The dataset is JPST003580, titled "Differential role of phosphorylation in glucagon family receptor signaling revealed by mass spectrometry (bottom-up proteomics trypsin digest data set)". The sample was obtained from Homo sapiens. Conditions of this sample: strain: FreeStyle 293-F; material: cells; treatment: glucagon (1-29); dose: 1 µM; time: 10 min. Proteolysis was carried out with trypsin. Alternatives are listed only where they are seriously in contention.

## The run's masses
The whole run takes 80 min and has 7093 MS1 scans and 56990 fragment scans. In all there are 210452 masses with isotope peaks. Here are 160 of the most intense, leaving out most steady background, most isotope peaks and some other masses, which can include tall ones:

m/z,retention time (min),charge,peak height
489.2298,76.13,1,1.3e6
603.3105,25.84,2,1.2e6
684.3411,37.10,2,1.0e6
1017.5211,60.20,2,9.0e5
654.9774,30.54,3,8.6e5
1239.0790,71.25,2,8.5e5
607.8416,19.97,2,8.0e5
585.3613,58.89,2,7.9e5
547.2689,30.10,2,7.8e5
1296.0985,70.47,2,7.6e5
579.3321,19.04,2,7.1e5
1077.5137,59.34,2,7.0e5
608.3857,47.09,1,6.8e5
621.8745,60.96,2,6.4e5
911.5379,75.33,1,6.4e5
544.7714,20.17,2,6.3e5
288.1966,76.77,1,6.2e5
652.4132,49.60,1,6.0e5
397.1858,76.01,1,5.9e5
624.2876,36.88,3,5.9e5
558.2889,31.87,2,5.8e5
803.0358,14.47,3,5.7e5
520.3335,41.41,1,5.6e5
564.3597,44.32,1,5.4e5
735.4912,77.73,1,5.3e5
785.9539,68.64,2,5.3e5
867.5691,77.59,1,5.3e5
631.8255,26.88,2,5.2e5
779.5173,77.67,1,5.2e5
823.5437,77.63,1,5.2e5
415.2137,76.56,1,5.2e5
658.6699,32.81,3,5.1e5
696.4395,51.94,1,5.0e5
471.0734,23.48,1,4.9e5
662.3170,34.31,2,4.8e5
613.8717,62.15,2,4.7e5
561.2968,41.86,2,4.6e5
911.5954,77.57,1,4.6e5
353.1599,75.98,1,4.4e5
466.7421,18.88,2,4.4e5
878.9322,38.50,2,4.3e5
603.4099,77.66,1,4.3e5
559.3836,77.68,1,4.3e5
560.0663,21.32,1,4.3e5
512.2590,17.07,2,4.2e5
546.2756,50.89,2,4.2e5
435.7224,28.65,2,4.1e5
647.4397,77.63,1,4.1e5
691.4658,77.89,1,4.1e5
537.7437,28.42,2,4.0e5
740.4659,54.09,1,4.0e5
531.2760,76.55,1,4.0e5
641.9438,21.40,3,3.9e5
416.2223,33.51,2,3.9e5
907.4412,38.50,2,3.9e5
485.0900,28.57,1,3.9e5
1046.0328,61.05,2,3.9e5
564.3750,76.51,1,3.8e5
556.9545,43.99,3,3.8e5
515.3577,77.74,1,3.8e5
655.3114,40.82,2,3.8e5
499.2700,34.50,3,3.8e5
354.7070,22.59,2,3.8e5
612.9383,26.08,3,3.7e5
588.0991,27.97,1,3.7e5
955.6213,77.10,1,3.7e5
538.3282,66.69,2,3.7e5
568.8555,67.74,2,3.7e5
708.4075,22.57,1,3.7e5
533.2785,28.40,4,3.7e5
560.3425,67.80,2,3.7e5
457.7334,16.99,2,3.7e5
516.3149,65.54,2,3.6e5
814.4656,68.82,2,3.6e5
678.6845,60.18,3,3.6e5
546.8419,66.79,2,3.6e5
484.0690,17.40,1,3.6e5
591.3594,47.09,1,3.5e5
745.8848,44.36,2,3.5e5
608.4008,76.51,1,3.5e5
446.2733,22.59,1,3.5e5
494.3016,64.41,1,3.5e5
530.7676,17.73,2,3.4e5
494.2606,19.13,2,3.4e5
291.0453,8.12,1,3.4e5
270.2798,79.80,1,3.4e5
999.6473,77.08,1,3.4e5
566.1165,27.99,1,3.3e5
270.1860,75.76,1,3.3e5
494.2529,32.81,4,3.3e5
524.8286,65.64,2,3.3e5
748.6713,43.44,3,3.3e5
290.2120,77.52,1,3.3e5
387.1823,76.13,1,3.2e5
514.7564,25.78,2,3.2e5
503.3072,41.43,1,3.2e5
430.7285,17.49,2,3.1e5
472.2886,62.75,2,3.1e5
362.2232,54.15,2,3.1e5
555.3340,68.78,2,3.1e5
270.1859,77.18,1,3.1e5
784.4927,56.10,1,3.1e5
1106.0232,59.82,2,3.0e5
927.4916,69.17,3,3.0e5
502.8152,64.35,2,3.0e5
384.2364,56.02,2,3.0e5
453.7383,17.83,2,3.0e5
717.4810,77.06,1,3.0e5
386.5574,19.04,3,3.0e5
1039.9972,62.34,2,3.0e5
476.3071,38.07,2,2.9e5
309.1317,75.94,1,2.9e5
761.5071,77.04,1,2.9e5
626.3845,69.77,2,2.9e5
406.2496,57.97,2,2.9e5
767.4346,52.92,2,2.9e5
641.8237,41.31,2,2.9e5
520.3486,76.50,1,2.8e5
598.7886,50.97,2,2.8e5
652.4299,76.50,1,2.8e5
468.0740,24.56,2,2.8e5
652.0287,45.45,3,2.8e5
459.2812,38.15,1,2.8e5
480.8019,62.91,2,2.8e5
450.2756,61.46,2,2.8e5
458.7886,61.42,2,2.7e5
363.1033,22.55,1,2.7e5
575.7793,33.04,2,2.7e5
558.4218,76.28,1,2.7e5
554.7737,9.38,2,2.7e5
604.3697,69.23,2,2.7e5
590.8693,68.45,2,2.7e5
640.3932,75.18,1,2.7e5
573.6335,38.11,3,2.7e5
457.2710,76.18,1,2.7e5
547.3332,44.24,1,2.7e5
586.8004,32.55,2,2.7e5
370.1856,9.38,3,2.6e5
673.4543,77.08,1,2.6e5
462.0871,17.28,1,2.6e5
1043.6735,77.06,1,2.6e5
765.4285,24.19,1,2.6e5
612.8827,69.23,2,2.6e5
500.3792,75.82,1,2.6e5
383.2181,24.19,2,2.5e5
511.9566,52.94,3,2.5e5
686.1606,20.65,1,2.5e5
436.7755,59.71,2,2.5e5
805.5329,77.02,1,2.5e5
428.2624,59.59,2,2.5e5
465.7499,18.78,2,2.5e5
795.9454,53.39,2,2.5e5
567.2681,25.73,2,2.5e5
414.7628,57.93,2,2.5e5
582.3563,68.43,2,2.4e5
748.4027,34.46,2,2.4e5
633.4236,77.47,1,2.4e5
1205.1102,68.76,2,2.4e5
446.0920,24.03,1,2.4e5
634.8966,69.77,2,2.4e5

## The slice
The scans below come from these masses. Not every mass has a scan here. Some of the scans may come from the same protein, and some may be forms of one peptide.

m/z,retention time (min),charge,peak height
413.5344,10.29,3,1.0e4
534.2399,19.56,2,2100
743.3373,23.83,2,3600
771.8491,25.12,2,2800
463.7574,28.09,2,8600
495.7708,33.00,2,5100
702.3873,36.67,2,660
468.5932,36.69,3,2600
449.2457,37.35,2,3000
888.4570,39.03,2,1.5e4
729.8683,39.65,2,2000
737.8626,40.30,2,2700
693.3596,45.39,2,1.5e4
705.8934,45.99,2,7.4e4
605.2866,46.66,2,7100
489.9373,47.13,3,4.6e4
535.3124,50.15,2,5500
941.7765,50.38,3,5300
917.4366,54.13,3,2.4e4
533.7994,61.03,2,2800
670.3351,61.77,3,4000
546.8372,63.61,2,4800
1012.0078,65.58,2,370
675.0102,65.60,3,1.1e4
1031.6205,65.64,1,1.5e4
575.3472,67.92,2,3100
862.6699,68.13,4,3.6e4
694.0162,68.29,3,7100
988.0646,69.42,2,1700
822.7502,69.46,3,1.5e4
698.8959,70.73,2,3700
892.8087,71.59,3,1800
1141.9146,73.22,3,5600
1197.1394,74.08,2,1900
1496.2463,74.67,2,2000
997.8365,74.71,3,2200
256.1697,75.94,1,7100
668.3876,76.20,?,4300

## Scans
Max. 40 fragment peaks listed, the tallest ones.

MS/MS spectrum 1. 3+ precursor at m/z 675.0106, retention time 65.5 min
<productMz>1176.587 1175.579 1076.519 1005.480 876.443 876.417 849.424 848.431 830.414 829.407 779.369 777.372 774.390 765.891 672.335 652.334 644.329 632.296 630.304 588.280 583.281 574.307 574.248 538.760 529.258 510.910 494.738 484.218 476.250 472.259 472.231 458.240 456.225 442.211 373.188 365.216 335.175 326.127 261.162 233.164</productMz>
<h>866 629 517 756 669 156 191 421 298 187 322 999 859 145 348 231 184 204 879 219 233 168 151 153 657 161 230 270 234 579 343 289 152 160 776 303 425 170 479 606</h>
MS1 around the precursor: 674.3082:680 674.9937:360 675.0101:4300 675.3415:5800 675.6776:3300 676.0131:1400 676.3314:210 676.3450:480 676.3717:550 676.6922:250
Plausible peptides: {"FLSQPFQVAEVFTGHMGK": "99%"}
From: ATP synthase F(1) complex subunit beta, mitochondrial (ATP5F1B, P06576)
Annotated peaks:
335.175 → y3
472.231 → y4
529.258 → y5
630.304 → y6
777.372 → y7
876.443 → y8
1005.480 → y9
1076.519 → y10
538.760 → y10 2+
1175.579 → y11
652.334 → y12 2+
774.390 → y14 2+
261.162 → b2
476.250 → b4
848.431 → b7
494.738 → y9-NH3 2+
829.407 → y15-H2O 2+
458.240 → b4-H2O
830.414 → b7-H2O
233.164 → a2
326.127 → GHM internal
373.188 → QPF internal
472.259 → PFQV internal
672.335 → PFQVAE internal
1176.587 → y11 M+1

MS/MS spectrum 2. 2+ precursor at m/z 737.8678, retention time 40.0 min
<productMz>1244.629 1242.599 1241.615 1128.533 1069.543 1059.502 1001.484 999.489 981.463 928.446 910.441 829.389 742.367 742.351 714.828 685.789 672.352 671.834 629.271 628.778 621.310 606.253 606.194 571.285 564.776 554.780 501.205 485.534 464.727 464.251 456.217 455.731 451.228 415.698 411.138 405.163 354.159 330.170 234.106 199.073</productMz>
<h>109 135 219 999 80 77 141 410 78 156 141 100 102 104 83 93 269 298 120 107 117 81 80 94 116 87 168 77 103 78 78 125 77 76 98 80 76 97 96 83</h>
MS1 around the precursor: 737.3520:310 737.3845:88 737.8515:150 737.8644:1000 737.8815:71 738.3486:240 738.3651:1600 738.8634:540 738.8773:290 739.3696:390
Plausible peptides: {"AYHEQLSVAEITN": "99%"}
From: Tubulin alpha-1A chain (TUBA1A, Q71U36) (or a close relative)
Annotated peaks:
234.106 → y2
501.205 → b4
629.271 → b5
742.351 → b6
829.389 → b7
928.446 → b8
464.727 → b8 2+
999.489 → b9
1128.533 → b10
564.776 → b10 2+
1241.615 → b11
621.310 → b11 2+
671.834 → b12 2+
330.170 → y3-NH3
354.159 → b3-H2O
910.441 → b8-H2O
455.731 → b8-H2O 2+
456.217 → b8-NH3 2+
981.463 → b9-H2O

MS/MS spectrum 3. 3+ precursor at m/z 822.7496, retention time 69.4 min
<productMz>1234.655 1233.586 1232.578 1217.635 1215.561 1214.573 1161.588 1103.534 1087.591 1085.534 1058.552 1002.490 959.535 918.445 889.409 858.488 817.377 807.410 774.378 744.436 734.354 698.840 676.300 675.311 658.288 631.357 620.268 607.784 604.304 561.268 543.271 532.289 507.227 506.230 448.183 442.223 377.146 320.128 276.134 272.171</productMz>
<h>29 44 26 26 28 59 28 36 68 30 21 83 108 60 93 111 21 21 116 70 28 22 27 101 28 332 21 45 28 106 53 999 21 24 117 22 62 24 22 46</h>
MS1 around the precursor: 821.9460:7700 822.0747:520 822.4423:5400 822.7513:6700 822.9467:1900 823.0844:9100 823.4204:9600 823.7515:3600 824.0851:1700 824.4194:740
Plausible peptides: {"[+57.0215]-FDGALNVDLTEFQTNLVPYPR": "65%", "FD[+57.0215]GALNVDLTEFQTNLVPYPR": "5%"}
The site of the modification is ambiguous.
From: Tubulin alpha-1A chain (TUBA1A, Q71U36) (or a close relative), if the peptide is right
Annotated peaks (first sequence):
272.171 → y2
532.289 → y4
631.357 → y5
744.436 → y6
858.488 → y7
959.535 → y8
1087.591 → y9
1234.655 → y10
320.128 → b2
377.146 → b3
448.183 → b4
561.268 → b5
675.311 → b6
774.378 → b7
889.409 → b8
1002.490 → b9
1103.534 → b10
1232.578 → b11
1217.635 → y10-NH3
658.288 → b6-NH3
1085.534 → b10-H2O
1214.573 → b11-H2O
1215.561 → b11-NH3
276.134 → FQ internal

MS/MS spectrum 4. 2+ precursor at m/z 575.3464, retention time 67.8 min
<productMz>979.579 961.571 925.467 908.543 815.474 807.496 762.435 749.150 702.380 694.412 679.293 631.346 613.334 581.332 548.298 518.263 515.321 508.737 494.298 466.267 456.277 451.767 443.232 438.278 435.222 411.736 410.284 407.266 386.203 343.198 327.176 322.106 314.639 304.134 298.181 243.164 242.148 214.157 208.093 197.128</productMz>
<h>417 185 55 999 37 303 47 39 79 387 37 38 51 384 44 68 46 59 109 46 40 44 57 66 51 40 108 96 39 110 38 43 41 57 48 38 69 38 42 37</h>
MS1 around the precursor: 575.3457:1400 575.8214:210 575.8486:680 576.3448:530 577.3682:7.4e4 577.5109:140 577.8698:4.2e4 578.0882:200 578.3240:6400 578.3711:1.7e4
Plausible peptides: {"[+57.0215]-IATLISSFLK": "85%"}
From: Phosphoacetylglucosamine mutase (PGM3, O95394)
Annotated peaks:
407.266 → y3
494.298 → y4
581.332 → y5
694.412 → y6
807.496 → y7
908.543 → y8
979.579 → y9
242.148 → b2
343.198 → b3
456.277 → b4
961.571 → y9-H2O
438.278 → b4-H2O
214.157 → a2
435.222 → ISSF internal

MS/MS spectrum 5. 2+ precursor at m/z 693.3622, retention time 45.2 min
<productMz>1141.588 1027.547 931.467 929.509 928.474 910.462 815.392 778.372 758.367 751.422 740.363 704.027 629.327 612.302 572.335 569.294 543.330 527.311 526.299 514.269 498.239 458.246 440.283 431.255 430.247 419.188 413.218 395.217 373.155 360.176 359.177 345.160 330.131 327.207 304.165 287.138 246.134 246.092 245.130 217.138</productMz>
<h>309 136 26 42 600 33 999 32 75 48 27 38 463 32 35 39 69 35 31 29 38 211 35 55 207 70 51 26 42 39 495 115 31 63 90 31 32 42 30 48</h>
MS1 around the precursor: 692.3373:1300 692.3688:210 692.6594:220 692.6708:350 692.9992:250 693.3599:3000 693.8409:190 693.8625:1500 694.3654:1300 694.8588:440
Plausible peptides: {"IMNVIGEPIDER": "99%"}
From: ATP synthase F(1) complex subunit beta, mitochondrial (ATP5F1B, P06576)
Annotated peaks:
304.165 → y2
419.188 → y3
629.327 → y5
758.367 → y6
815.392 → y7
928.474 → y8
1027.547 → y9
514.269 → y9 2+
1141.588 → y10
245.130 → b2
359.177 → b3
458.246 → b4
287.138 → y2-NH3
612.302 → y5-NH3
910.462 → y8-H2O
740.363 → b7-NH3
217.138 → a2
430.247 → a4
246.092 → MN internal
345.160 → MNV internal

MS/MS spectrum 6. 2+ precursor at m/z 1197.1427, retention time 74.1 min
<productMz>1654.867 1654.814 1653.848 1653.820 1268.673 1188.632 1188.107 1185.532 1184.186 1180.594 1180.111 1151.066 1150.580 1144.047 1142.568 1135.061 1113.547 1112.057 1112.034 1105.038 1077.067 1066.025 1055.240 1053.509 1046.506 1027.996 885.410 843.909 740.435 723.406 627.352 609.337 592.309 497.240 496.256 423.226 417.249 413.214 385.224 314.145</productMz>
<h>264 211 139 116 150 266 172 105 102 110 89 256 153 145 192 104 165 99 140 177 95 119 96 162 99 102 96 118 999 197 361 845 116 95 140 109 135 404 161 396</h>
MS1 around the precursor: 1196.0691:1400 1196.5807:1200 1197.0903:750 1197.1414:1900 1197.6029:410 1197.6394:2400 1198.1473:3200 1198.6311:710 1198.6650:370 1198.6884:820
Plausible peptides: {"[+57.0215]-GQAVTLLPFFTSLTGGSLEELR": "40%"}
From: DNA-dependent protein kinase catalytic subunit (PRKDC, P78527), if the peptide is right
Annotated peaks:
417.249 → y3
1653.848 → y15
314.145 → b3
413.214 → b4
627.352 → b6
740.435 → b7
496.256 → b5-H2O
497.240 → b5-NH3
609.337 → b6-H2O
723.406 → b7-NH3
1188.632 → precursor-NH3 2+

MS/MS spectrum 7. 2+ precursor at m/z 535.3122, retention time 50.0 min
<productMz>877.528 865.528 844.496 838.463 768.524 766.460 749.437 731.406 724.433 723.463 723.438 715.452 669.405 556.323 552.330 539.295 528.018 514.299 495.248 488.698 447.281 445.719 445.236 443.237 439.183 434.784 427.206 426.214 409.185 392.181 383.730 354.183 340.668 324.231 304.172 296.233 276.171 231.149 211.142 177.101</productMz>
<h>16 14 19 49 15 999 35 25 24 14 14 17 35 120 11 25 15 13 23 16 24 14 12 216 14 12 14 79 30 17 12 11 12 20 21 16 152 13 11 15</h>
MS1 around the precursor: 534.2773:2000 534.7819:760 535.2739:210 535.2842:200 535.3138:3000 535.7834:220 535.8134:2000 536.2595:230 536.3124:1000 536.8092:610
Plausible peptides: {"[+57.0215]-FVPLLPGNR": "85%"}
From: DNA-dependent protein kinase catalytic subunit (PRKDC, P78527)
Annotated peaks:
443.237 → y4
556.323 → y5
669.405 → y6
766.460 → y7
383.730 → y7 2+
865.528 → y8
304.172 → b2
514.299 → b4
724.433 → b6
426.214 → y4-NH3
539.295 → y5-NH3
749.437 → y7-NH3
177.101 → a1
276.171 → a2
324.231 → PLL internal

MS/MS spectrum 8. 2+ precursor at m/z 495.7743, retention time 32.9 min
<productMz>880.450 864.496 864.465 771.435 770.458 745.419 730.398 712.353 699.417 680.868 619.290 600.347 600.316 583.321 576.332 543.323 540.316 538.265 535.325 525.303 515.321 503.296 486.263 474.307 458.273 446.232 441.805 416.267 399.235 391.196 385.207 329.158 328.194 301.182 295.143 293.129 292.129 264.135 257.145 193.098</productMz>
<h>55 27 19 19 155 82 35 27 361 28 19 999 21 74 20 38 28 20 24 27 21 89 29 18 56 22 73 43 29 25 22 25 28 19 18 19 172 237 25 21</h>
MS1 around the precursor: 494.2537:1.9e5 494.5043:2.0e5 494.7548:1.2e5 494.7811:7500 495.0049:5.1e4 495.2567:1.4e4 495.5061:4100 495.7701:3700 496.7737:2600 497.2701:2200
Plausible peptides: {"[+57.0215]-YAVPSAGLR": "85%"}
From: DNA-dependent protein kinase catalytic subunit (PRKDC, P78527)
Annotated peaks:
416.267 → y4
503.296 → y5
600.347 → y6
699.417 → y7
770.458 → y8
292.129 → b2
391.196 → b3
328.194 → y3-NH3
399.235 → y4-NH3
486.263 → y5-NH3
583.321 → y6-NH3
193.098 → a1
264.135 → a2

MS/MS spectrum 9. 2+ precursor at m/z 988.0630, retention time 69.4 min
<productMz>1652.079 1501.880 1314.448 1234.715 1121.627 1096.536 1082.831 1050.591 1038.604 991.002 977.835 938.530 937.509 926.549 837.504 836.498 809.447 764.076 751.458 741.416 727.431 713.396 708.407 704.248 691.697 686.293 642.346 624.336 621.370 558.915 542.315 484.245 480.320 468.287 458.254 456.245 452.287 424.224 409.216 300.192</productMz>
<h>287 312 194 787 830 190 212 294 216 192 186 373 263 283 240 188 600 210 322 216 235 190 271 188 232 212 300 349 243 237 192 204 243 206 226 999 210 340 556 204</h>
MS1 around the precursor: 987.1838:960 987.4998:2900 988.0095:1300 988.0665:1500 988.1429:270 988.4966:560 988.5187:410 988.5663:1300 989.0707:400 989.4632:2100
Plausible peptides: {"VLSSSPAVLALQTSLVFSR": "99%"}
From: DNA-dependent protein kinase catalytic subunit (PRKDC, P78527)
Annotated peaks:
409.216 → y3
621.370 → y5
708.407 → y6
809.447 → y7
937.509 → y8
1050.591 → y9
1121.627 → y10
1234.715 → y11
1501.880 → y14
938.530 → y18 2+
300.192 → b3
642.346 → b7
741.416 → b8
1038.604 → b11
456.245 → b5-H2O
624.336 → b7-H2O
836.498 → b9-H2O
452.287 → PAVLA internal

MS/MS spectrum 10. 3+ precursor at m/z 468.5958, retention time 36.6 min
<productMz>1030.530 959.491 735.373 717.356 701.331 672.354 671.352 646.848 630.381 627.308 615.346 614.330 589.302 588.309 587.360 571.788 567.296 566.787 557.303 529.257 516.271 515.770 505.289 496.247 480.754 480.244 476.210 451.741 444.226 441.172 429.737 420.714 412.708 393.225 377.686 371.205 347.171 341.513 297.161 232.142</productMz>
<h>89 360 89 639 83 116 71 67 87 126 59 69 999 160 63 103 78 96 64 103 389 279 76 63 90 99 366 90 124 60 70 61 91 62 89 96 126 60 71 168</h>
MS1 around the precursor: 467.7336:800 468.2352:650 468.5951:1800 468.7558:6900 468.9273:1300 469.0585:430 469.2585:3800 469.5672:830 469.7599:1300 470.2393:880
Plausible peptides: {"LIFAGK[+57.0215]QLEDGR": "90%"}
From: Ubiquitin-ribosomal protein eS31 fusion protein (RPS27A, P62979) (or a close relative)
Annotated peaks:
232.142 → y2
347.171 → y3
476.210 → y4
589.302 → y5
717.356 → y6
451.741 → y7 2+
959.491 → y8
480.244 → y8 2+
1030.530 → y9
515.770 → y9 2+
371.205 → GK[+57.0215]Q internal

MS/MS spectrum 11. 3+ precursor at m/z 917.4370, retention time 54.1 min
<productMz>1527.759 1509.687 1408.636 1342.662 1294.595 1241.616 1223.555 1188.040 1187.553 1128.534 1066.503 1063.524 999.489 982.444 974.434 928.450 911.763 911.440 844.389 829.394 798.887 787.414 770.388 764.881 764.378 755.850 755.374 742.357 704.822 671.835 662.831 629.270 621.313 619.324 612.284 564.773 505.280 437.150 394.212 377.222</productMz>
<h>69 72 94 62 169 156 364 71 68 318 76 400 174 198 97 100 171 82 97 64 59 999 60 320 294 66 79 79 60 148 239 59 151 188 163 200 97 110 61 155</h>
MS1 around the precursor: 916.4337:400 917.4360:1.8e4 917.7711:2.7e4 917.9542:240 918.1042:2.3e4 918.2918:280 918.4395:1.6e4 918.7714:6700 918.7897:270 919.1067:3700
Compared with scan 2, this peptide measures about 1275.57 Da heavier. Shared peaks include that scan's b7, b8, b9, b10, b10 2+, b11, b11 2+ and b12 2+. Moved by the same mass: scan 2's y2 to 1509.687 (y13 here).
Plausible peptides: {"AYHEQLSVAEITNAC[+57.0215]FEPANQMVK": "99%"}
From: Tubulin alpha-1A chain (TUBA1A, Q71U36) (or a close relative)
Annotated peaks:
377.222 → y3
505.280 → y4
619.324 → y5
787.414 → y7
394.212 → y7 2+
1063.524 → y9
1223.555 → y10
612.284 → y10 2+
1294.595 → y11
1408.636 → y12
704.822 → y12 2+
1509.687 → y13
629.270 → b5
742.357 → b6
829.394 → b7
928.450 → b8
999.489 → b9
1128.534 → b10
564.773 → b10 2+
1241.616 → b11
621.313 → b11 2+
1342.662 → b12
671.835 → b12 2+
1527.759 → b14
764.378 → b14 2+
844.389 → b15 2+
982.444 → b17 2+
1066.503 → b19 2+
1187.553 → b21 2+
770.388 → y7-NH3
662.831 → b12-H2O 2+
755.374 → b14-H2O 2+
911.440 → precursor-H2O 3+
911.763 → precursor-NH3 3+
437.150 → C[+57.0215]FE internal
764.881 → b14 2+ M+1

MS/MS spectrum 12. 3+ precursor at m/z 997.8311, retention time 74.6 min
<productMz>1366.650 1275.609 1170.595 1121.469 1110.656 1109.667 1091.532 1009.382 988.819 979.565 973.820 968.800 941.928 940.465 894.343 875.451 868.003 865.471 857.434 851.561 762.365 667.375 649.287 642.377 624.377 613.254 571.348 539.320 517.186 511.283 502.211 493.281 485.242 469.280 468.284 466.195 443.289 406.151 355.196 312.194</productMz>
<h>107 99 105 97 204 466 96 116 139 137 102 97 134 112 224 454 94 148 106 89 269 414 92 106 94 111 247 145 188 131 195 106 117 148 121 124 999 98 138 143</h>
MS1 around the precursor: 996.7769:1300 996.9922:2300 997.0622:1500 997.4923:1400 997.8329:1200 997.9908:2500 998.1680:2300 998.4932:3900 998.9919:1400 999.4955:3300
Plausible peptides: {"EEGVSFLINTFEGGGC[+57.0215]GQPSGILAQPTLL": "90%"}
From: DNA-dependent protein kinase catalytic subunit (PRKDC, P78527)
Annotated peaks:
443.289 → y4
571.348 → y5
642.377 → y6
1109.667 → y11
502.211 → b5
649.287 → b6
762.365 → b7
875.451 → b8
1366.650 → b12
624.377 → y6-H2O
857.434 → b8-H2O
312.194 → PTL internal
355.196 → PSGI internal
468.284 → PSGIL internal
539.320 → PSGILA internal

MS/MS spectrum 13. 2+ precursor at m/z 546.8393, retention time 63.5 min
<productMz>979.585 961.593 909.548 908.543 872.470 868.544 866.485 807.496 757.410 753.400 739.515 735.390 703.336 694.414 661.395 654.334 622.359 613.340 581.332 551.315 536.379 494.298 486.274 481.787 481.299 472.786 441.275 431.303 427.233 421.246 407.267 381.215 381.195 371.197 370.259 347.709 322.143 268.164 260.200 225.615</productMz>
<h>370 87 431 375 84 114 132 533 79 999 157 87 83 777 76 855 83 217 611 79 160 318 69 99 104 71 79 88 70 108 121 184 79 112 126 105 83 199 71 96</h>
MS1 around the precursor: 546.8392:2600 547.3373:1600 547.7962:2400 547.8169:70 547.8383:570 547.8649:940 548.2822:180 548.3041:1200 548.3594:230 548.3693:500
Relative to scan 4, the neutral mass is about 57.01 Da lighter. Recurring here: scan 4's y3, y4, y5, y6, y7, y8 and y9.
Plausible peptides: {"IATLISSFLK": "99%"}
From: Phosphoacetylglucosamine mutase (PGM3, O95394)
Annotated peaks:
260.200 → y2
407.267 → y3
494.298 → y4
581.332 → y5
694.414 → y6
347.709 → y6 2+
807.496 → y7
908.543 → y8
979.585 → y9
481.787 → y9-NH3 2+
268.164 → b3-H2O
322.143 → SSF internal
909.548 → y8 M+1

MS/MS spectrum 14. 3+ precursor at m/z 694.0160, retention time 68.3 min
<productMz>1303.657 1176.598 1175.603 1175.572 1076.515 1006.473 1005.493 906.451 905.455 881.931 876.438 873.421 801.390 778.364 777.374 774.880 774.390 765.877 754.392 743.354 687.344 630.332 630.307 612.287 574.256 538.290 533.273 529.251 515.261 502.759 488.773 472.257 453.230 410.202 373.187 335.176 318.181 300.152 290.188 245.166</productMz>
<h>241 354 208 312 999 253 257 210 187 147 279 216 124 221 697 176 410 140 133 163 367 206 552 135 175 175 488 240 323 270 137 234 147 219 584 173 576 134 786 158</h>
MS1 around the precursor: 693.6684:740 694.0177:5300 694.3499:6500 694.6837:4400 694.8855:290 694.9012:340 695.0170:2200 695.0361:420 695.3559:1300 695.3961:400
Compared with scan 1, the neutral mass is about 57.02 Da heavier. Recurring here: scan 1's y5, y6, y7, y8, y9, y10, y11 and y14 2+. Shifted by that mass: scan 1's b2 to 318.181, b4 to 533.273, b7 to 905.455.
Plausible peptides: {"[+57.0215]-FLSQPFQVAEVFTGHMGK": "70%"}
From: ATP synthase F(1) complex subunit beta, mitochondrial (ATP5F1B, P06576), if the peptide is right
Annotated peaks:
335.176 → y3
529.251 → y5
630.307 → y6
777.374 → y7
876.438 → y8
1005.493 → y9
1076.515 → y10
1175.603 → y11
774.390 → y14 2+
881.931 → y16 2+
318.181 → b2
533.273 → b4
630.332 → b5
905.455 → b7
1303.657 → b11
873.421 → b15 2+
612.287 → y6-H2O
765.877 → y14-NH3 2+
515.261 → b4-H2O
290.188 → a2
373.187 → QPF internal
472.257 → PFQV internal
906.451 → b7 M+1

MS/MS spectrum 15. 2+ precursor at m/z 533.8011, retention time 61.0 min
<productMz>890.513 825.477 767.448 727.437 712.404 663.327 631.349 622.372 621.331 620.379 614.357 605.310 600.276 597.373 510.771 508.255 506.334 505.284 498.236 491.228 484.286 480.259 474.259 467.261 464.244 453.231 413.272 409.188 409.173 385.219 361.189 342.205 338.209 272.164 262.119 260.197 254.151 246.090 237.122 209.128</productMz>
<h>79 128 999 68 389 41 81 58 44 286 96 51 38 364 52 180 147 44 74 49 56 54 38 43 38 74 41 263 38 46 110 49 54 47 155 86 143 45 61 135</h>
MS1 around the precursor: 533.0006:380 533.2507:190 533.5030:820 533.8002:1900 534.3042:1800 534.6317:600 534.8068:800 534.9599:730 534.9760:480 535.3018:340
Plausible peptides: {"[+57.0215]-EIFNFVLK": "70%"}
From: DNA-dependent protein kinase catalytic subunit (PRKDC, P78527), if the peptide is right
Annotated peaks:
260.197 → y2
506.334 → y4
620.379 → y5
767.448 → y6
272.164 → a2
361.189 → NFV internal
409.188 → FNF internal
508.255 → FNFV internal

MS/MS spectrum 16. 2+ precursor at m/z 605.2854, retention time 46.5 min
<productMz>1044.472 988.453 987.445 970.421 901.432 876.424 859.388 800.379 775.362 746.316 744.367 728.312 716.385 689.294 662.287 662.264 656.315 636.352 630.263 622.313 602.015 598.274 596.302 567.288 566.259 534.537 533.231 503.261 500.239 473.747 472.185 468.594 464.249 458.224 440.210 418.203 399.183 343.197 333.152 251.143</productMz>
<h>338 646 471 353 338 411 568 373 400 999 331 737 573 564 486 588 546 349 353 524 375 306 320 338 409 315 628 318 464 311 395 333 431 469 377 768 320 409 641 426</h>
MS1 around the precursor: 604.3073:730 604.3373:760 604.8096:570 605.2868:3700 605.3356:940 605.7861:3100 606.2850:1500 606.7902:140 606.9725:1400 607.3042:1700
Plausible peptides: {"LADQC[+57.0215]TGLQGF": "99%"}
From: Tubulin alpha-1A chain (TUBA1A, Q71U36) (or a close relative)
Annotated peaks:
464.249 → y4
622.313 → y6
689.294 → b6
746.316 → b7
859.388 → b8
987.445 → b9
1044.472 → b10
333.152 → y3-H2O
728.312 → b7-H2O
970.421 → b9-NH3

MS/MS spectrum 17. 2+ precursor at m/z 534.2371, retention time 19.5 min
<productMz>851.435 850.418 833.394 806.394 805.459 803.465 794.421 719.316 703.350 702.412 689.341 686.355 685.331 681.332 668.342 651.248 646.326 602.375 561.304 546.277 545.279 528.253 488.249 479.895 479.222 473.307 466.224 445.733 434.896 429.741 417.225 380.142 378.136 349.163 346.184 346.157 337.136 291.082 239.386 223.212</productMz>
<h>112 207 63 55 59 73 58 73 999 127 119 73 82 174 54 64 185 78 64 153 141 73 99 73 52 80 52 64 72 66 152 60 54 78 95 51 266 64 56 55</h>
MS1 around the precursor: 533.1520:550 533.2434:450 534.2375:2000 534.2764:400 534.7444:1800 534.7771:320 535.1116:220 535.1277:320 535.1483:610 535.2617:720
Plausible peptides: {"[+57.0215]-C[+57.0215]FGTGAAGNR": "90%"}
From: DNA-dependent protein kinase catalytic subunit (PRKDC, P78527)
Annotated peaks:
346.184 → y3
417.225 → y4
545.279 → y6
646.326 → y7
703.350 → y8
850.418 → y9
651.248 → b6
528.253 → y6-NH3
685.331 → y8-H2O
833.394 → y9-NH3
337.136 → a2

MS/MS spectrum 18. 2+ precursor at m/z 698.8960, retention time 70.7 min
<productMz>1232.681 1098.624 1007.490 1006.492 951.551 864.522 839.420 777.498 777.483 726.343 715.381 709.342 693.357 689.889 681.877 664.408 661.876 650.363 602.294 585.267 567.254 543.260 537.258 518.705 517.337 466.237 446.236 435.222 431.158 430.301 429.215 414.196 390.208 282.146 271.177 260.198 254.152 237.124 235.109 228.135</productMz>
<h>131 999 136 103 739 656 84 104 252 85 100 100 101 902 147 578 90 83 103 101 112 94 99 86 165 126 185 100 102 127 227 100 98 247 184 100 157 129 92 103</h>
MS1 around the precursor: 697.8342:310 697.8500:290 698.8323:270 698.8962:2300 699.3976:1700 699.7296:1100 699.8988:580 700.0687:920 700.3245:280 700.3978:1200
Plausible peptides: {"[+57.0215]-QLFSSLFSGILK": "55%"}
From: DNA-dependent protein kinase catalytic subunit (PRKDC, P78527), if the peptide is right
Annotated peaks:
260.198 → y2
430.301 → y4
517.337 → y5
664.408 → y6
777.483 → y7
864.522 → y8
951.551 → y9
1098.624 → y10
446.236 → b3
282.146 → b2-NH3
429.215 → b3-NH3
602.294 → b5-H2O
715.381 → b6-H2O
1006.492 → b9-H2O
1007.490 → b9-NH3
1232.681 → b11-H2O
271.177 → a2
689.889 → precursor-H2O 2+
235.109 → FS internal
435.222 → LFSS internal

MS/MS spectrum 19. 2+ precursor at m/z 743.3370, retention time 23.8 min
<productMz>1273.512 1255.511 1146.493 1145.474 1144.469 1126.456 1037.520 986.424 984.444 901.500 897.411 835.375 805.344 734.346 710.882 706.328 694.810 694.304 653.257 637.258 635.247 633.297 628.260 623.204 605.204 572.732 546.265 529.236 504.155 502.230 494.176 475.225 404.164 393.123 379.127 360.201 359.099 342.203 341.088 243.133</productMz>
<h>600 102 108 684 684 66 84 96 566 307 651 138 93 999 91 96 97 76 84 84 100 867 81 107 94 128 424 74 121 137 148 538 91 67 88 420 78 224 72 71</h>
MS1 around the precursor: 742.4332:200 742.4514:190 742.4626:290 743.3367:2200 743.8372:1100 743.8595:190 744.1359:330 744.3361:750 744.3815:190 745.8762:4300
Plausible peptides: {"VIEC[+57.0215]SYTSADGQR": "99%"}
From: 7-dehydrocholesterol reductase (DHCR7, Q9UBM7)
Annotated peaks:
360.201 → y3
475.225 → y4
546.265 → y5
633.297 → y6
734.346 → y7
897.411 → y8
984.444 → y9
1144.469 → y10
572.732 → y10 2+
1273.512 → y11
637.258 → y11 2+
342.203 → b3
502.230 → b4
1126.456 → b10
529.236 → y5-NH3
1255.511 → y11-H2O
628.260 → y11-H2O 2+
835.375 → b7-H2O
243.133 → IE internal
1145.474 → y10 M+1

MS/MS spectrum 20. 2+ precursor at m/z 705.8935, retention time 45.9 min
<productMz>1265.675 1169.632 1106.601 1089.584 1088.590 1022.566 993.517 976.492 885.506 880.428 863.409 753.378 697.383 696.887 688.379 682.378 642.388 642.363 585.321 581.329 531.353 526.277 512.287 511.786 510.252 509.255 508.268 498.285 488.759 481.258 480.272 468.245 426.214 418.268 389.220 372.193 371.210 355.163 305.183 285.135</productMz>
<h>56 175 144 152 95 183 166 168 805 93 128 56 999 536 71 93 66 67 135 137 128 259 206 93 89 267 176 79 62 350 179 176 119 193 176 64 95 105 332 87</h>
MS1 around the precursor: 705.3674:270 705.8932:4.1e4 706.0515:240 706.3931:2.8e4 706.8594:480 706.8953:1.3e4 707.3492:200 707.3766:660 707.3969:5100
Plausible peptides: {"QLFHPEQLITGK": "80%", "QIFHPEQLITGK": "20%"}
I/L variants: identical fragment masses.
From: Tubulin alpha-1A chain (TUBA1A, Q71U36) (or a close relative)
Annotated peaks (first sequence):
305.183 → y3
418.268 → y4
531.353 → y5
885.506 → y8
1022.566 → y9
511.786 → y9 2+
1169.632 → y10
585.321 → y10 2+
389.220 → b3
526.277 → b4
880.428 → b7
993.517 → b8
1106.601 → b9
642.388 → y6-NH3
371.210 → b3-H2O
372.193 → b3-NH3
508.268 → b4-H2O
509.255 → b4-NH3
863.409 → b7-NH3
976.492 → b8-NH3
1088.590 → b9-H2O
1089.584 → b9-NH3
498.285 → a4
696.887 → precursor-H2O 2+
697.383 → precursor-NH3 2+
285.135 → FH internal
355.163 → PEQ internal
468.245 → PEQL internal
581.329 → PEQLI internal
682.378 → PEQLIT internal

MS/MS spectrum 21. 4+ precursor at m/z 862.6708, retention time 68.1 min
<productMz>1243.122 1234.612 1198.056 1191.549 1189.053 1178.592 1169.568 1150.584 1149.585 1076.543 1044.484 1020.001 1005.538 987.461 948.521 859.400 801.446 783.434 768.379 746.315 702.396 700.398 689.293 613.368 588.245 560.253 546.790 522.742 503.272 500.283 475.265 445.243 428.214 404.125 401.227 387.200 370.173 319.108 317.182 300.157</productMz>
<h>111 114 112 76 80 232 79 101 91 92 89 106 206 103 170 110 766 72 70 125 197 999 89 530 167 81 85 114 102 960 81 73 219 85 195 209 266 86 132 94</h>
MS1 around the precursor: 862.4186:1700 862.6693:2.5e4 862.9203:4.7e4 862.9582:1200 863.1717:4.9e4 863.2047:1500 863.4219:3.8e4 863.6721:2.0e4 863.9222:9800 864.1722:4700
Plausible peptides: unknown

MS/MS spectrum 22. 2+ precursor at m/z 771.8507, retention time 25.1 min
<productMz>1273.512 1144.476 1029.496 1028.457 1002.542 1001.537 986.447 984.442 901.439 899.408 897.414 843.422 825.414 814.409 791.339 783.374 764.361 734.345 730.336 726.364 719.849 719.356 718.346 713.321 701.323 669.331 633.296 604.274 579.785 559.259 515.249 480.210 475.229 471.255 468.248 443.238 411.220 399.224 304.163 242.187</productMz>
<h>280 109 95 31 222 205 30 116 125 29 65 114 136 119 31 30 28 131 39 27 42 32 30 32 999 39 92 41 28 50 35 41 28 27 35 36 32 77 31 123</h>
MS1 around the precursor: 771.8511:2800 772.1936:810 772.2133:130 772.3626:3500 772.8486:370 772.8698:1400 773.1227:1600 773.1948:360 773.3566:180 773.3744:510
Compared with scan 19, this peptide measures about 57.03 Da heavier. Recurring here: scan 19's y4, y6, y7, y8, y9, y10 and y11. Shifted by that mass: that scan's b3 to 399.224, b4 to 559.259.
Plausible peptides: {"[+57.0215]-VIEC[+57.0215]SYTSADGQR": "70%"}
From: 7-dehydrocholesterol reductase (DHCR7, Q9UBM7), if the peptide is right
Annotated peaks:
475.229 → y4
633.296 → y6
734.345 → y7
897.414 → y8
984.442 → y9
1144.476 → y10
1273.512 → y11
399.224 → b3
559.259 → b4
791.339 → b6-H2O
242.187 → a2

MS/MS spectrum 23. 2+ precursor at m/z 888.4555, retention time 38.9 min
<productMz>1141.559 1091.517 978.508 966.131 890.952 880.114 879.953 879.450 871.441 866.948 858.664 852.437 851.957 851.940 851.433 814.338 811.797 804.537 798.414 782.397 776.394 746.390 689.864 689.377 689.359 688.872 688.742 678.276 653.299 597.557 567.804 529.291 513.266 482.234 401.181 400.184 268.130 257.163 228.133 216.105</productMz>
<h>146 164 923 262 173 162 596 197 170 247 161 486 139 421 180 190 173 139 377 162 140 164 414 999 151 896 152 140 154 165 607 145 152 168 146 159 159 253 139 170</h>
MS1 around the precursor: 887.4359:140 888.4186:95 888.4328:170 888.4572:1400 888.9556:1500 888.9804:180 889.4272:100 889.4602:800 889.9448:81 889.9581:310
Plausible peptides: {"[+57.0215]-NLDIERPTYTNLNR": "35%", "NLD[+57.0215]IERPTYTNLNR": "5%"}
The site of the modification is ambiguous.
From: Tubulin alpha-1A chain (TUBA1A, Q71U36) (or a close relative), if the peptide is right
Annotated peaks (first sequence):
978.508 → y8
567.804 → y9 2+
688.872 → y11 2+
746.390 → y12 2+
400.184 → b3
513.266 → b4
798.414 → b6
268.130 → b2-NH3
1141.559 → b9-H2O
257.163 → a2
879.450 → precursor-H2O 2+
879.953 → precursor-NH3 2+
228.133 → NL internal
689.377 → y11 2+ M+1

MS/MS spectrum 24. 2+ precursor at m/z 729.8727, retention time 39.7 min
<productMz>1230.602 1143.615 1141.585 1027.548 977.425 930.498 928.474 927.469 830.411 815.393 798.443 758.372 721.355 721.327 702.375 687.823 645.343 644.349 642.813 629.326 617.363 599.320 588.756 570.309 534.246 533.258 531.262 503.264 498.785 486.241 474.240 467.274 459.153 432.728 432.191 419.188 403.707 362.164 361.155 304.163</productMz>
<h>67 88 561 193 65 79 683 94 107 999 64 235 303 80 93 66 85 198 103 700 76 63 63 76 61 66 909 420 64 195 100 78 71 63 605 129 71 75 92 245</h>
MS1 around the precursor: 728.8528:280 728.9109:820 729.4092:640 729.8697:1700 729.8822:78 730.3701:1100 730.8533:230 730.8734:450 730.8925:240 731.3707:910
Against scan 5, this peptide measures about 73.02 Da heavier. The peaks in common include that scan's y2, y3, y5, y6, y7, y8, y9 and y10. Moved by the same mass: that scan's b3 to 432.191, b4 to 531.262.
Plausible peptides: {"[+57.0215]-IM[+15.9949]NVIGEPIDER": "90%"}
From: ATP synthase F(1) complex subunit beta, mitochondrial (ATP5F1B, P06576)
Annotated peaks:
304.163 → y2
419.188 → y3
629.326 → y5
758.372 → y6
815.393 → y7
928.474 → y8
1027.548 → y9
1141.585 → y10
432.191 → b3
531.262 → b4
644.349 → b5
830.411 → b7
927.469 → b8
503.264 → a4
721.355 → precursor-NH3 2+
361.155 → M[+15.9949]NV internal
474.240 → M[+15.9949]NVI internal

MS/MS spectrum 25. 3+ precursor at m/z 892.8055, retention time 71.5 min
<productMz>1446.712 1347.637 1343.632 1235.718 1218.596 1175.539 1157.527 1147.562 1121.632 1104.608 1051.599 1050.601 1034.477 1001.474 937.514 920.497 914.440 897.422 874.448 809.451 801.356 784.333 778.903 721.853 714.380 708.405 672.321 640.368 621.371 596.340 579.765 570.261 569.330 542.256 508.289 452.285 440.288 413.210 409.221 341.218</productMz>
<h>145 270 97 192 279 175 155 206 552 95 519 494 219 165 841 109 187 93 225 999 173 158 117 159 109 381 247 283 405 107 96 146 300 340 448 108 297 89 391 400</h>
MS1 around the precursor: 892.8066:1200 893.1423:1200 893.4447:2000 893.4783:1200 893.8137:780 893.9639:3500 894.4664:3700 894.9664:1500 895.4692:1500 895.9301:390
Plausible peptides: {"[+57.0215]-GLGQEC[+57.0215]VLSSSPAVLALQTSLVFSR": "25%", "GLGQE[+57.0215]C[+57.0215]VLSSSPAVLALQTSLVFSR": "5%"}
The site of the modification is ambiguous.
From: DNA-dependent protein kinase catalytic subunit (PRKDC, P78527), if the peptide is right
Annotated peaks (first sequence):
409.221 → y3
508.289 → y4
621.371 → y5
708.405 → y6
809.451 → y7
937.514 → y8
1050.601 → y9
1121.632 → y10
413.210 → b4
542.256 → b5
801.356 → b7
914.440 → b8
1001.474 → b9
1175.539 → b11
1343.632 → b13
920.497 → y8-NH3
1104.608 → y10-NH3
784.333 → b7-NH3
897.422 → b8-NH3
1157.527 → b11-H2O
452.285 → PAVLA internal
1051.599 → y9 M+1

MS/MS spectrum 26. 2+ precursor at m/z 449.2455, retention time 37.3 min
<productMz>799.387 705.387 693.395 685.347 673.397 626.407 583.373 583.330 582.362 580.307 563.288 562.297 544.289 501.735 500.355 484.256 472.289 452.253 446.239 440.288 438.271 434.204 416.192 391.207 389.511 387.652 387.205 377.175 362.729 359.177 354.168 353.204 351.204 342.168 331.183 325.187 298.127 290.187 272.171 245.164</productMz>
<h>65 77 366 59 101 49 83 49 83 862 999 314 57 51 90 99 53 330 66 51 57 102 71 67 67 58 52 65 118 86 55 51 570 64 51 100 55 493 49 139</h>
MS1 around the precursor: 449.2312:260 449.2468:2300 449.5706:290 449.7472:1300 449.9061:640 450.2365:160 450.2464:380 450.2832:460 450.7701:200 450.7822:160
Plausible peptides: {"[+57.0215]-FIQTFGK": "85%"}
From: DNA-dependent protein kinase catalytic subunit (PRKDC, P78527)
Annotated peaks:
351.204 → y3
452.253 → y4
580.307 → y5
693.395 → y6
446.239 → b3
562.297 → y5-H2O
563.288 → y5-NH3
290.187 → a2
434.204 → QTFG internal

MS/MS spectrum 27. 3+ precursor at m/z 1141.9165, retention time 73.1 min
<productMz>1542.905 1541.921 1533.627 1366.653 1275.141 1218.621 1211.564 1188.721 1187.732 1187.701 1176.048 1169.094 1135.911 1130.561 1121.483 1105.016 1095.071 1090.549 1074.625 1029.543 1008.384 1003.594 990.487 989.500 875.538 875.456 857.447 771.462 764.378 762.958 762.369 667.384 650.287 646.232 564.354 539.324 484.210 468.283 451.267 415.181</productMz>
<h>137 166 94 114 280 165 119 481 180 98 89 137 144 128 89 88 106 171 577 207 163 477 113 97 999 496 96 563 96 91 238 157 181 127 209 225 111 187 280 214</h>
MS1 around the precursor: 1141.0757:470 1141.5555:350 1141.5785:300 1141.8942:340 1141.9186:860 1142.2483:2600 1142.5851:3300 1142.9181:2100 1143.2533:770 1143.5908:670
Compared with scan 12, this peptide measures about 432.26 Da heavier. Shared peaks include scan 12's b7, b8 and b12. Moved by the same mass: that scan's y4 to 875.538 (y7 here), y5 to 1003.594 (y8 here), y6 to 1074.625 (y9 here), y11 to 1541.921 (y14 here).
Plausible peptides: {"EEGVSFLINTFEGGGC[+57.0215]GQPSGILAQPTLLYLR": "90%"}
From: DNA-dependent protein kinase catalytic subunit (PRKDC, P78527)
Annotated peaks:
451.267 → y3
564.354 → y4
875.538 → y7
1003.594 → y8
1074.625 → y9
1187.701 → y10
1541.921 → y14
771.462 → y14 2+
1029.543 → y20 2+
1275.141 → y24 2+
415.181 → b4
762.369 → b7
875.456 → b8
989.500 → b9
1090.549 → b10
1366.653 → b12
762.958 → y14-NH3 2+
484.210 → b5-H2O
857.447 → b8-H2O
1135.911 → precursor-H2O 3+
468.283 → PSGIL internal

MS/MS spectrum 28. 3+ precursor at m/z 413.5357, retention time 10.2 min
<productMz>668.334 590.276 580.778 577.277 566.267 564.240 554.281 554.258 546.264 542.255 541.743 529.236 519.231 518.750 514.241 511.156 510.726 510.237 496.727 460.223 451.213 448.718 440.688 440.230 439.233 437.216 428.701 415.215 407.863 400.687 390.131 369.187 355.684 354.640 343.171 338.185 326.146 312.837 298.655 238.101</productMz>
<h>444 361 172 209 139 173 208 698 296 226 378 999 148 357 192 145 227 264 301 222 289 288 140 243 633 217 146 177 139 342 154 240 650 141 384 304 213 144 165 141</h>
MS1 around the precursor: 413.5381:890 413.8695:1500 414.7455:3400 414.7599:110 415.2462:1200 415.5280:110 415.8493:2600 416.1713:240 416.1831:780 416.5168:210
Plausible peptides: {"[+57.0215]-READRDTYR": "50%", "RE[+57.0215]ADRDTYR": "20%"}
The site of the modification is ambiguous.
From: Putative ribosomal protein eS10-like (RPS10P5, Q9NQ39), if the peptide is right
Annotated peaks (first sequence):
338.185 → y2
439.233 → y3
554.258 → y4
355.684 → y5 2+
448.718 → y7 2+
343.171 → b2
529.236 → b4
400.687 → b6 2+
451.213 → b7 2+
326.146 → b2-NH3
407.863 → precursor-NH3 3+

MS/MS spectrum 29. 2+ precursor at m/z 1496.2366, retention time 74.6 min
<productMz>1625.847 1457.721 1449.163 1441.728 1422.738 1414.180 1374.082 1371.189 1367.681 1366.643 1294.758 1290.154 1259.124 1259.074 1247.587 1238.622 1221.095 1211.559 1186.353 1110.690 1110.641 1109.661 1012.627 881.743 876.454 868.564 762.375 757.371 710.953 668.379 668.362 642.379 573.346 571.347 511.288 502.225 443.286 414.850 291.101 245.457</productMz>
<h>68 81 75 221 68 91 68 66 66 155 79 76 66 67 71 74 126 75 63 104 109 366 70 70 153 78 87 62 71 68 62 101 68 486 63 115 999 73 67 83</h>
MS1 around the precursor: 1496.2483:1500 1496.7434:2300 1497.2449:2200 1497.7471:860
The same neutral mass as scan 12, in a different charge state and at about the same time. Shared peaks include that scan's b7, b12, y4, y5, y6 and y11.
Plausible peptides: {"EEGVSFLINTFEGGGC[+57.0215]GQPSGILAQPTLL": "90%"}
From: DNA-dependent protein kinase catalytic subunit (PRKDC, P78527)
Annotated peaks:
443.286 → y4
571.347 → y5
642.379 → y6
868.564 → y8
1109.661 → y11
1294.758 → y13
1625.847 → y17
762.375 → b7
1366.643 → b12

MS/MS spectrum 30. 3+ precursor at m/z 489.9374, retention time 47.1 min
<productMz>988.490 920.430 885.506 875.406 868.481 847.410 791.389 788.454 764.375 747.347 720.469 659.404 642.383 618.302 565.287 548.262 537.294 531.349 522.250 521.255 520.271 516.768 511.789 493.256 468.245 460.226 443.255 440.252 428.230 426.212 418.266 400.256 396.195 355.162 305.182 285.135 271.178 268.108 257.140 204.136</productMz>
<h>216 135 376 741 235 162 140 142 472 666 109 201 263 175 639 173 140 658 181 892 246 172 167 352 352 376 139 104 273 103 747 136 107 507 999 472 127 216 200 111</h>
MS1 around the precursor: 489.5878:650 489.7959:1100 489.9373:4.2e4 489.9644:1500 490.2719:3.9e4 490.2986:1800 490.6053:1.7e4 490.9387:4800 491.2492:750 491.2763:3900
Plausible peptides: {"[+57.0215]-QLFHPEQLITGK": "30%", "[+57.0215]-QIFHPEQLITGK": "30%"}
I/L variants: identical fragment masses.
From: Tubulin alpha-1A chain (TUBA1A, Q71U36) (or a close relative), if the peptide is right
Annotated peaks (first sequence):
204.136 → y2
305.182 → y3
418.266 → y4
531.349 → y5
659.404 → y6
788.454 → y7
885.506 → y8
443.255 → y8 2+
511.789 → y9 2+
400.256 → y4-H2O
642.383 → y6-NH3
868.481 → y8-NH3
428.230 → b3-H2O
565.287 → b4-H2O
791.389 → b6-H2O
396.195 → b6-H2O 2+
920.430 → b7-NH3
460.226 → b7-H2O 2+
516.768 → b8-H2O 2+
271.178 → a2
257.140 → FH-CO internal
285.135 → FH internal
355.162 → PEQ internal
468.245 → PEQL internal

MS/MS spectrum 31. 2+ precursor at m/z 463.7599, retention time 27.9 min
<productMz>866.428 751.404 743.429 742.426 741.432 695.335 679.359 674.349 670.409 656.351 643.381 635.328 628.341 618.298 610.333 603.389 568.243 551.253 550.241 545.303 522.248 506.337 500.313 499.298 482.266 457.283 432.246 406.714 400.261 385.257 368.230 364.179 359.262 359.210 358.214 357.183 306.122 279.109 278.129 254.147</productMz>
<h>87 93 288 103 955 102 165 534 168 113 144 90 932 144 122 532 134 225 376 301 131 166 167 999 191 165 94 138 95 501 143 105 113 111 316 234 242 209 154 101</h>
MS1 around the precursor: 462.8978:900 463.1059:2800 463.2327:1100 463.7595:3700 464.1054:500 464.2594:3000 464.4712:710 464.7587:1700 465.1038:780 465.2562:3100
Plausible peptides: {"ANLENPIR": "85%"}
Annotated peaks:
385.257 → y3
499.298 → y4
628.341 → y5
741.432 → y6
368.230 → y3-NH3
482.266 → y4-NH3
610.333 → y5-H2O

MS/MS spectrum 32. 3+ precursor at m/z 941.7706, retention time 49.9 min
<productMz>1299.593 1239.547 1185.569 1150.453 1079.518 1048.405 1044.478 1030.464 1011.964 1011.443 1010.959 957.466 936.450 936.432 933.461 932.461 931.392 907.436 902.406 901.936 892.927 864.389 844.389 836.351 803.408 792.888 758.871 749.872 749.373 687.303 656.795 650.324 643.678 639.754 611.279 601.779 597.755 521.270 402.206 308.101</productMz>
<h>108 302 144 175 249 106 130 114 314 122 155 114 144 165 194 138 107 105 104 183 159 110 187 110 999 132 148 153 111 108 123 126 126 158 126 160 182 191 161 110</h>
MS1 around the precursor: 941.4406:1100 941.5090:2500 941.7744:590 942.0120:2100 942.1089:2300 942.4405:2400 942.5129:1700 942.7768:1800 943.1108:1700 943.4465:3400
Plausible peptides: {"AYH[+57.0215]EQLSVAEITNAC[+57.0215]FEPANQM[+15.9949]VK": "20%", "[+57.0215]-AYHEQLSVAEITNAC[+57.0215]FEPANQM[+15.9949]VK": "10%"}
The site of the modification is ambiguous.
From: Tubulin alpha-1A chain (TUBA1A, Q71U36) (or a close relative), if the peptide is right
Annotated peaks (first sequence):
521.270 → y4
803.408 → y7
402.206 → y7 2+
932.461 → y8
1079.518 → y9
1239.547 → y10
1185.569 → b10
792.888 → b14 2+
1010.959 → b17 2+
611.279 → y10-H2O 2+
864.389 → b15-NH3 2+

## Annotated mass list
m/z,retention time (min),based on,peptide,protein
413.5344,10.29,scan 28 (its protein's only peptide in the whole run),[+57.0215]-READRDTYR (only a guess),"RPS10P5, if the peptide is right (rests on one peptide)"
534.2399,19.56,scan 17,[+57.0215]-C[+57.0215]FGTGAAGNR,PRKDC
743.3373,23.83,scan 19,VIEC[+57.0215]SYTSADGQR,DHCR7
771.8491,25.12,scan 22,[+57.0215]-VIEC[+57.0215]SYTSADGQR (uncertain),"DHCR7, if the peptide is right"
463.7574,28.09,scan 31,ANLENPIR,-
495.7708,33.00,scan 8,[+57.0215]-YAVPSAGLR,PRKDC
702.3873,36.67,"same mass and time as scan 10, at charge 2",LIFAGK[+57.0215]QLEDGR,RPS27A (or a close relative)
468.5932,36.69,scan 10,LIFAGK[+57.0215]QLEDGR,RPS27A (or a close relative)
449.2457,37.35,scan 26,[+57.0215]-FIQTFGK,PRKDC
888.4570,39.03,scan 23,[+57.0215]-NLDIERPTYTNLNR (only a guess),"TUBA1A (or a close relative), if the peptide is right"
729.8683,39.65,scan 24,[+57.0215]-IM[+15.9949]NVIGEPIDER,ATP5F1B
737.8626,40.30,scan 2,AYHEQLSVAEITN,TUBA1A (or a close relative)
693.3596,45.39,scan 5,IMNVIGEPIDER,ATP5F1B
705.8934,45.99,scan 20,QLFHPEQLITGK (I or L uncertain),TUBA1A (or a close relative)
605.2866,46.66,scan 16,LADQC[+57.0215]TGLQGF,TUBA1A (or a close relative)
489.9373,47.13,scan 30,[+57.0215]-QLFHPEQLITGK (only a guess),"TUBA1A (or a close relative), if the peptide is right"
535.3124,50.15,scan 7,[+57.0215]-FVPLLPGNR,PRKDC
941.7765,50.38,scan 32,AYH[+57.0215]EQLSVAEITNAC[+57.0215]FEPANQM[+15.9949]VK (only a guess),"TUBA1A (or a close relative), if the peptide is right"
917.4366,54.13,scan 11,AYHEQLSVAEITNAC[+57.0215]FEPANQMVK,TUBA1A (or a close relative)
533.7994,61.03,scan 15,[+57.0215]-EIFNFVLK (uncertain),"PRKDC, if the peptide is right"
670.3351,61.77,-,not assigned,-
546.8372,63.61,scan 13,IATLISSFLK,PGM3
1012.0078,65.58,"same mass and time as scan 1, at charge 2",FLSQPFQVAEVFTGHMGK,ATP5F1B
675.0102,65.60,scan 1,FLSQPFQVAEVFTGHMGK,ATP5F1B
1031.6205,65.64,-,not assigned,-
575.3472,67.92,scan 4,[+57.0215]-IATLISSFLK,PGM3
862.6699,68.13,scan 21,not assigned,-
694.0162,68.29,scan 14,[+57.0215]-FLSQPFQVAEVFTGHMGK (uncertain),"ATP5F1B, if the peptide is right"
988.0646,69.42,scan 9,VLSSSPAVLALQTSLVFSR,PRKDC
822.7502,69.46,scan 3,[+57.0215]-FDGALNVDLTEFQTNLVPYPR (uncertain),"TUBA1A (or a close relative), if the peptide is right"
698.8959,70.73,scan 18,[+57.0215]-QLFSSLFSGILK (uncertain),"PRKDC, if the peptide is right"
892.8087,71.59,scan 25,[+57.0215]-GLGQEC[+57.0215]VLSSSPAVLALQTSLVFSR (only a guess),"PRKDC, if the peptide is right"
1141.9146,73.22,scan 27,EEGVSFLINTFEGGGC[+57.0215]GQPSGILAQPTLLYLR,PRKDC
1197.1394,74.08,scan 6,[+57.0215]-GQAVTLLPFFTSLTGGSLEELR (only a guess),"PRKDC, if the peptide is right"
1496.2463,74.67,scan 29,EEGVSFLINTFEGGGC[+57.0215]GQPSGILAQPTLL,PRKDC
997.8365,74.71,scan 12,EEGVSFLINTFEGGGC[+57.0215]GQPSGILAQPTLL,PRKDC
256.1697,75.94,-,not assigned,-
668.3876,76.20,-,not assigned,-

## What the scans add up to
- Scans 1, 5 and 24: 2 peptides of ATP synthase F(1) complex subunit beta, mitochondrial (ATP5F1B, P06576). These scans cover residues 144-155 and 463-480 of its 529 residues. Scan 14 may belong here too.
- Scans 2, 11, 16 and 20: 4 peptides of Tubulin alpha-1A chain (TUBA1A, Q71U36). These scans cover residues 85-96, 125-135 and 281-304 of its 451 residues. Each could also come from a close relative. Scans 3, 23, 30 and 32 may belong here too.
- Scans 7, 8, 9, 12, 17, 26, 27 and 29: 7 peptides of DNA-dependent protein kinase catalytic subunit (PRKDC, P78527). These scans cover residues 43-61, 265-273, 1194-1202, 1214-1245, 1312-1321 and 3632-3638 of its 4128 residues. Scans 6, 15, 18 and 25 may belong here too.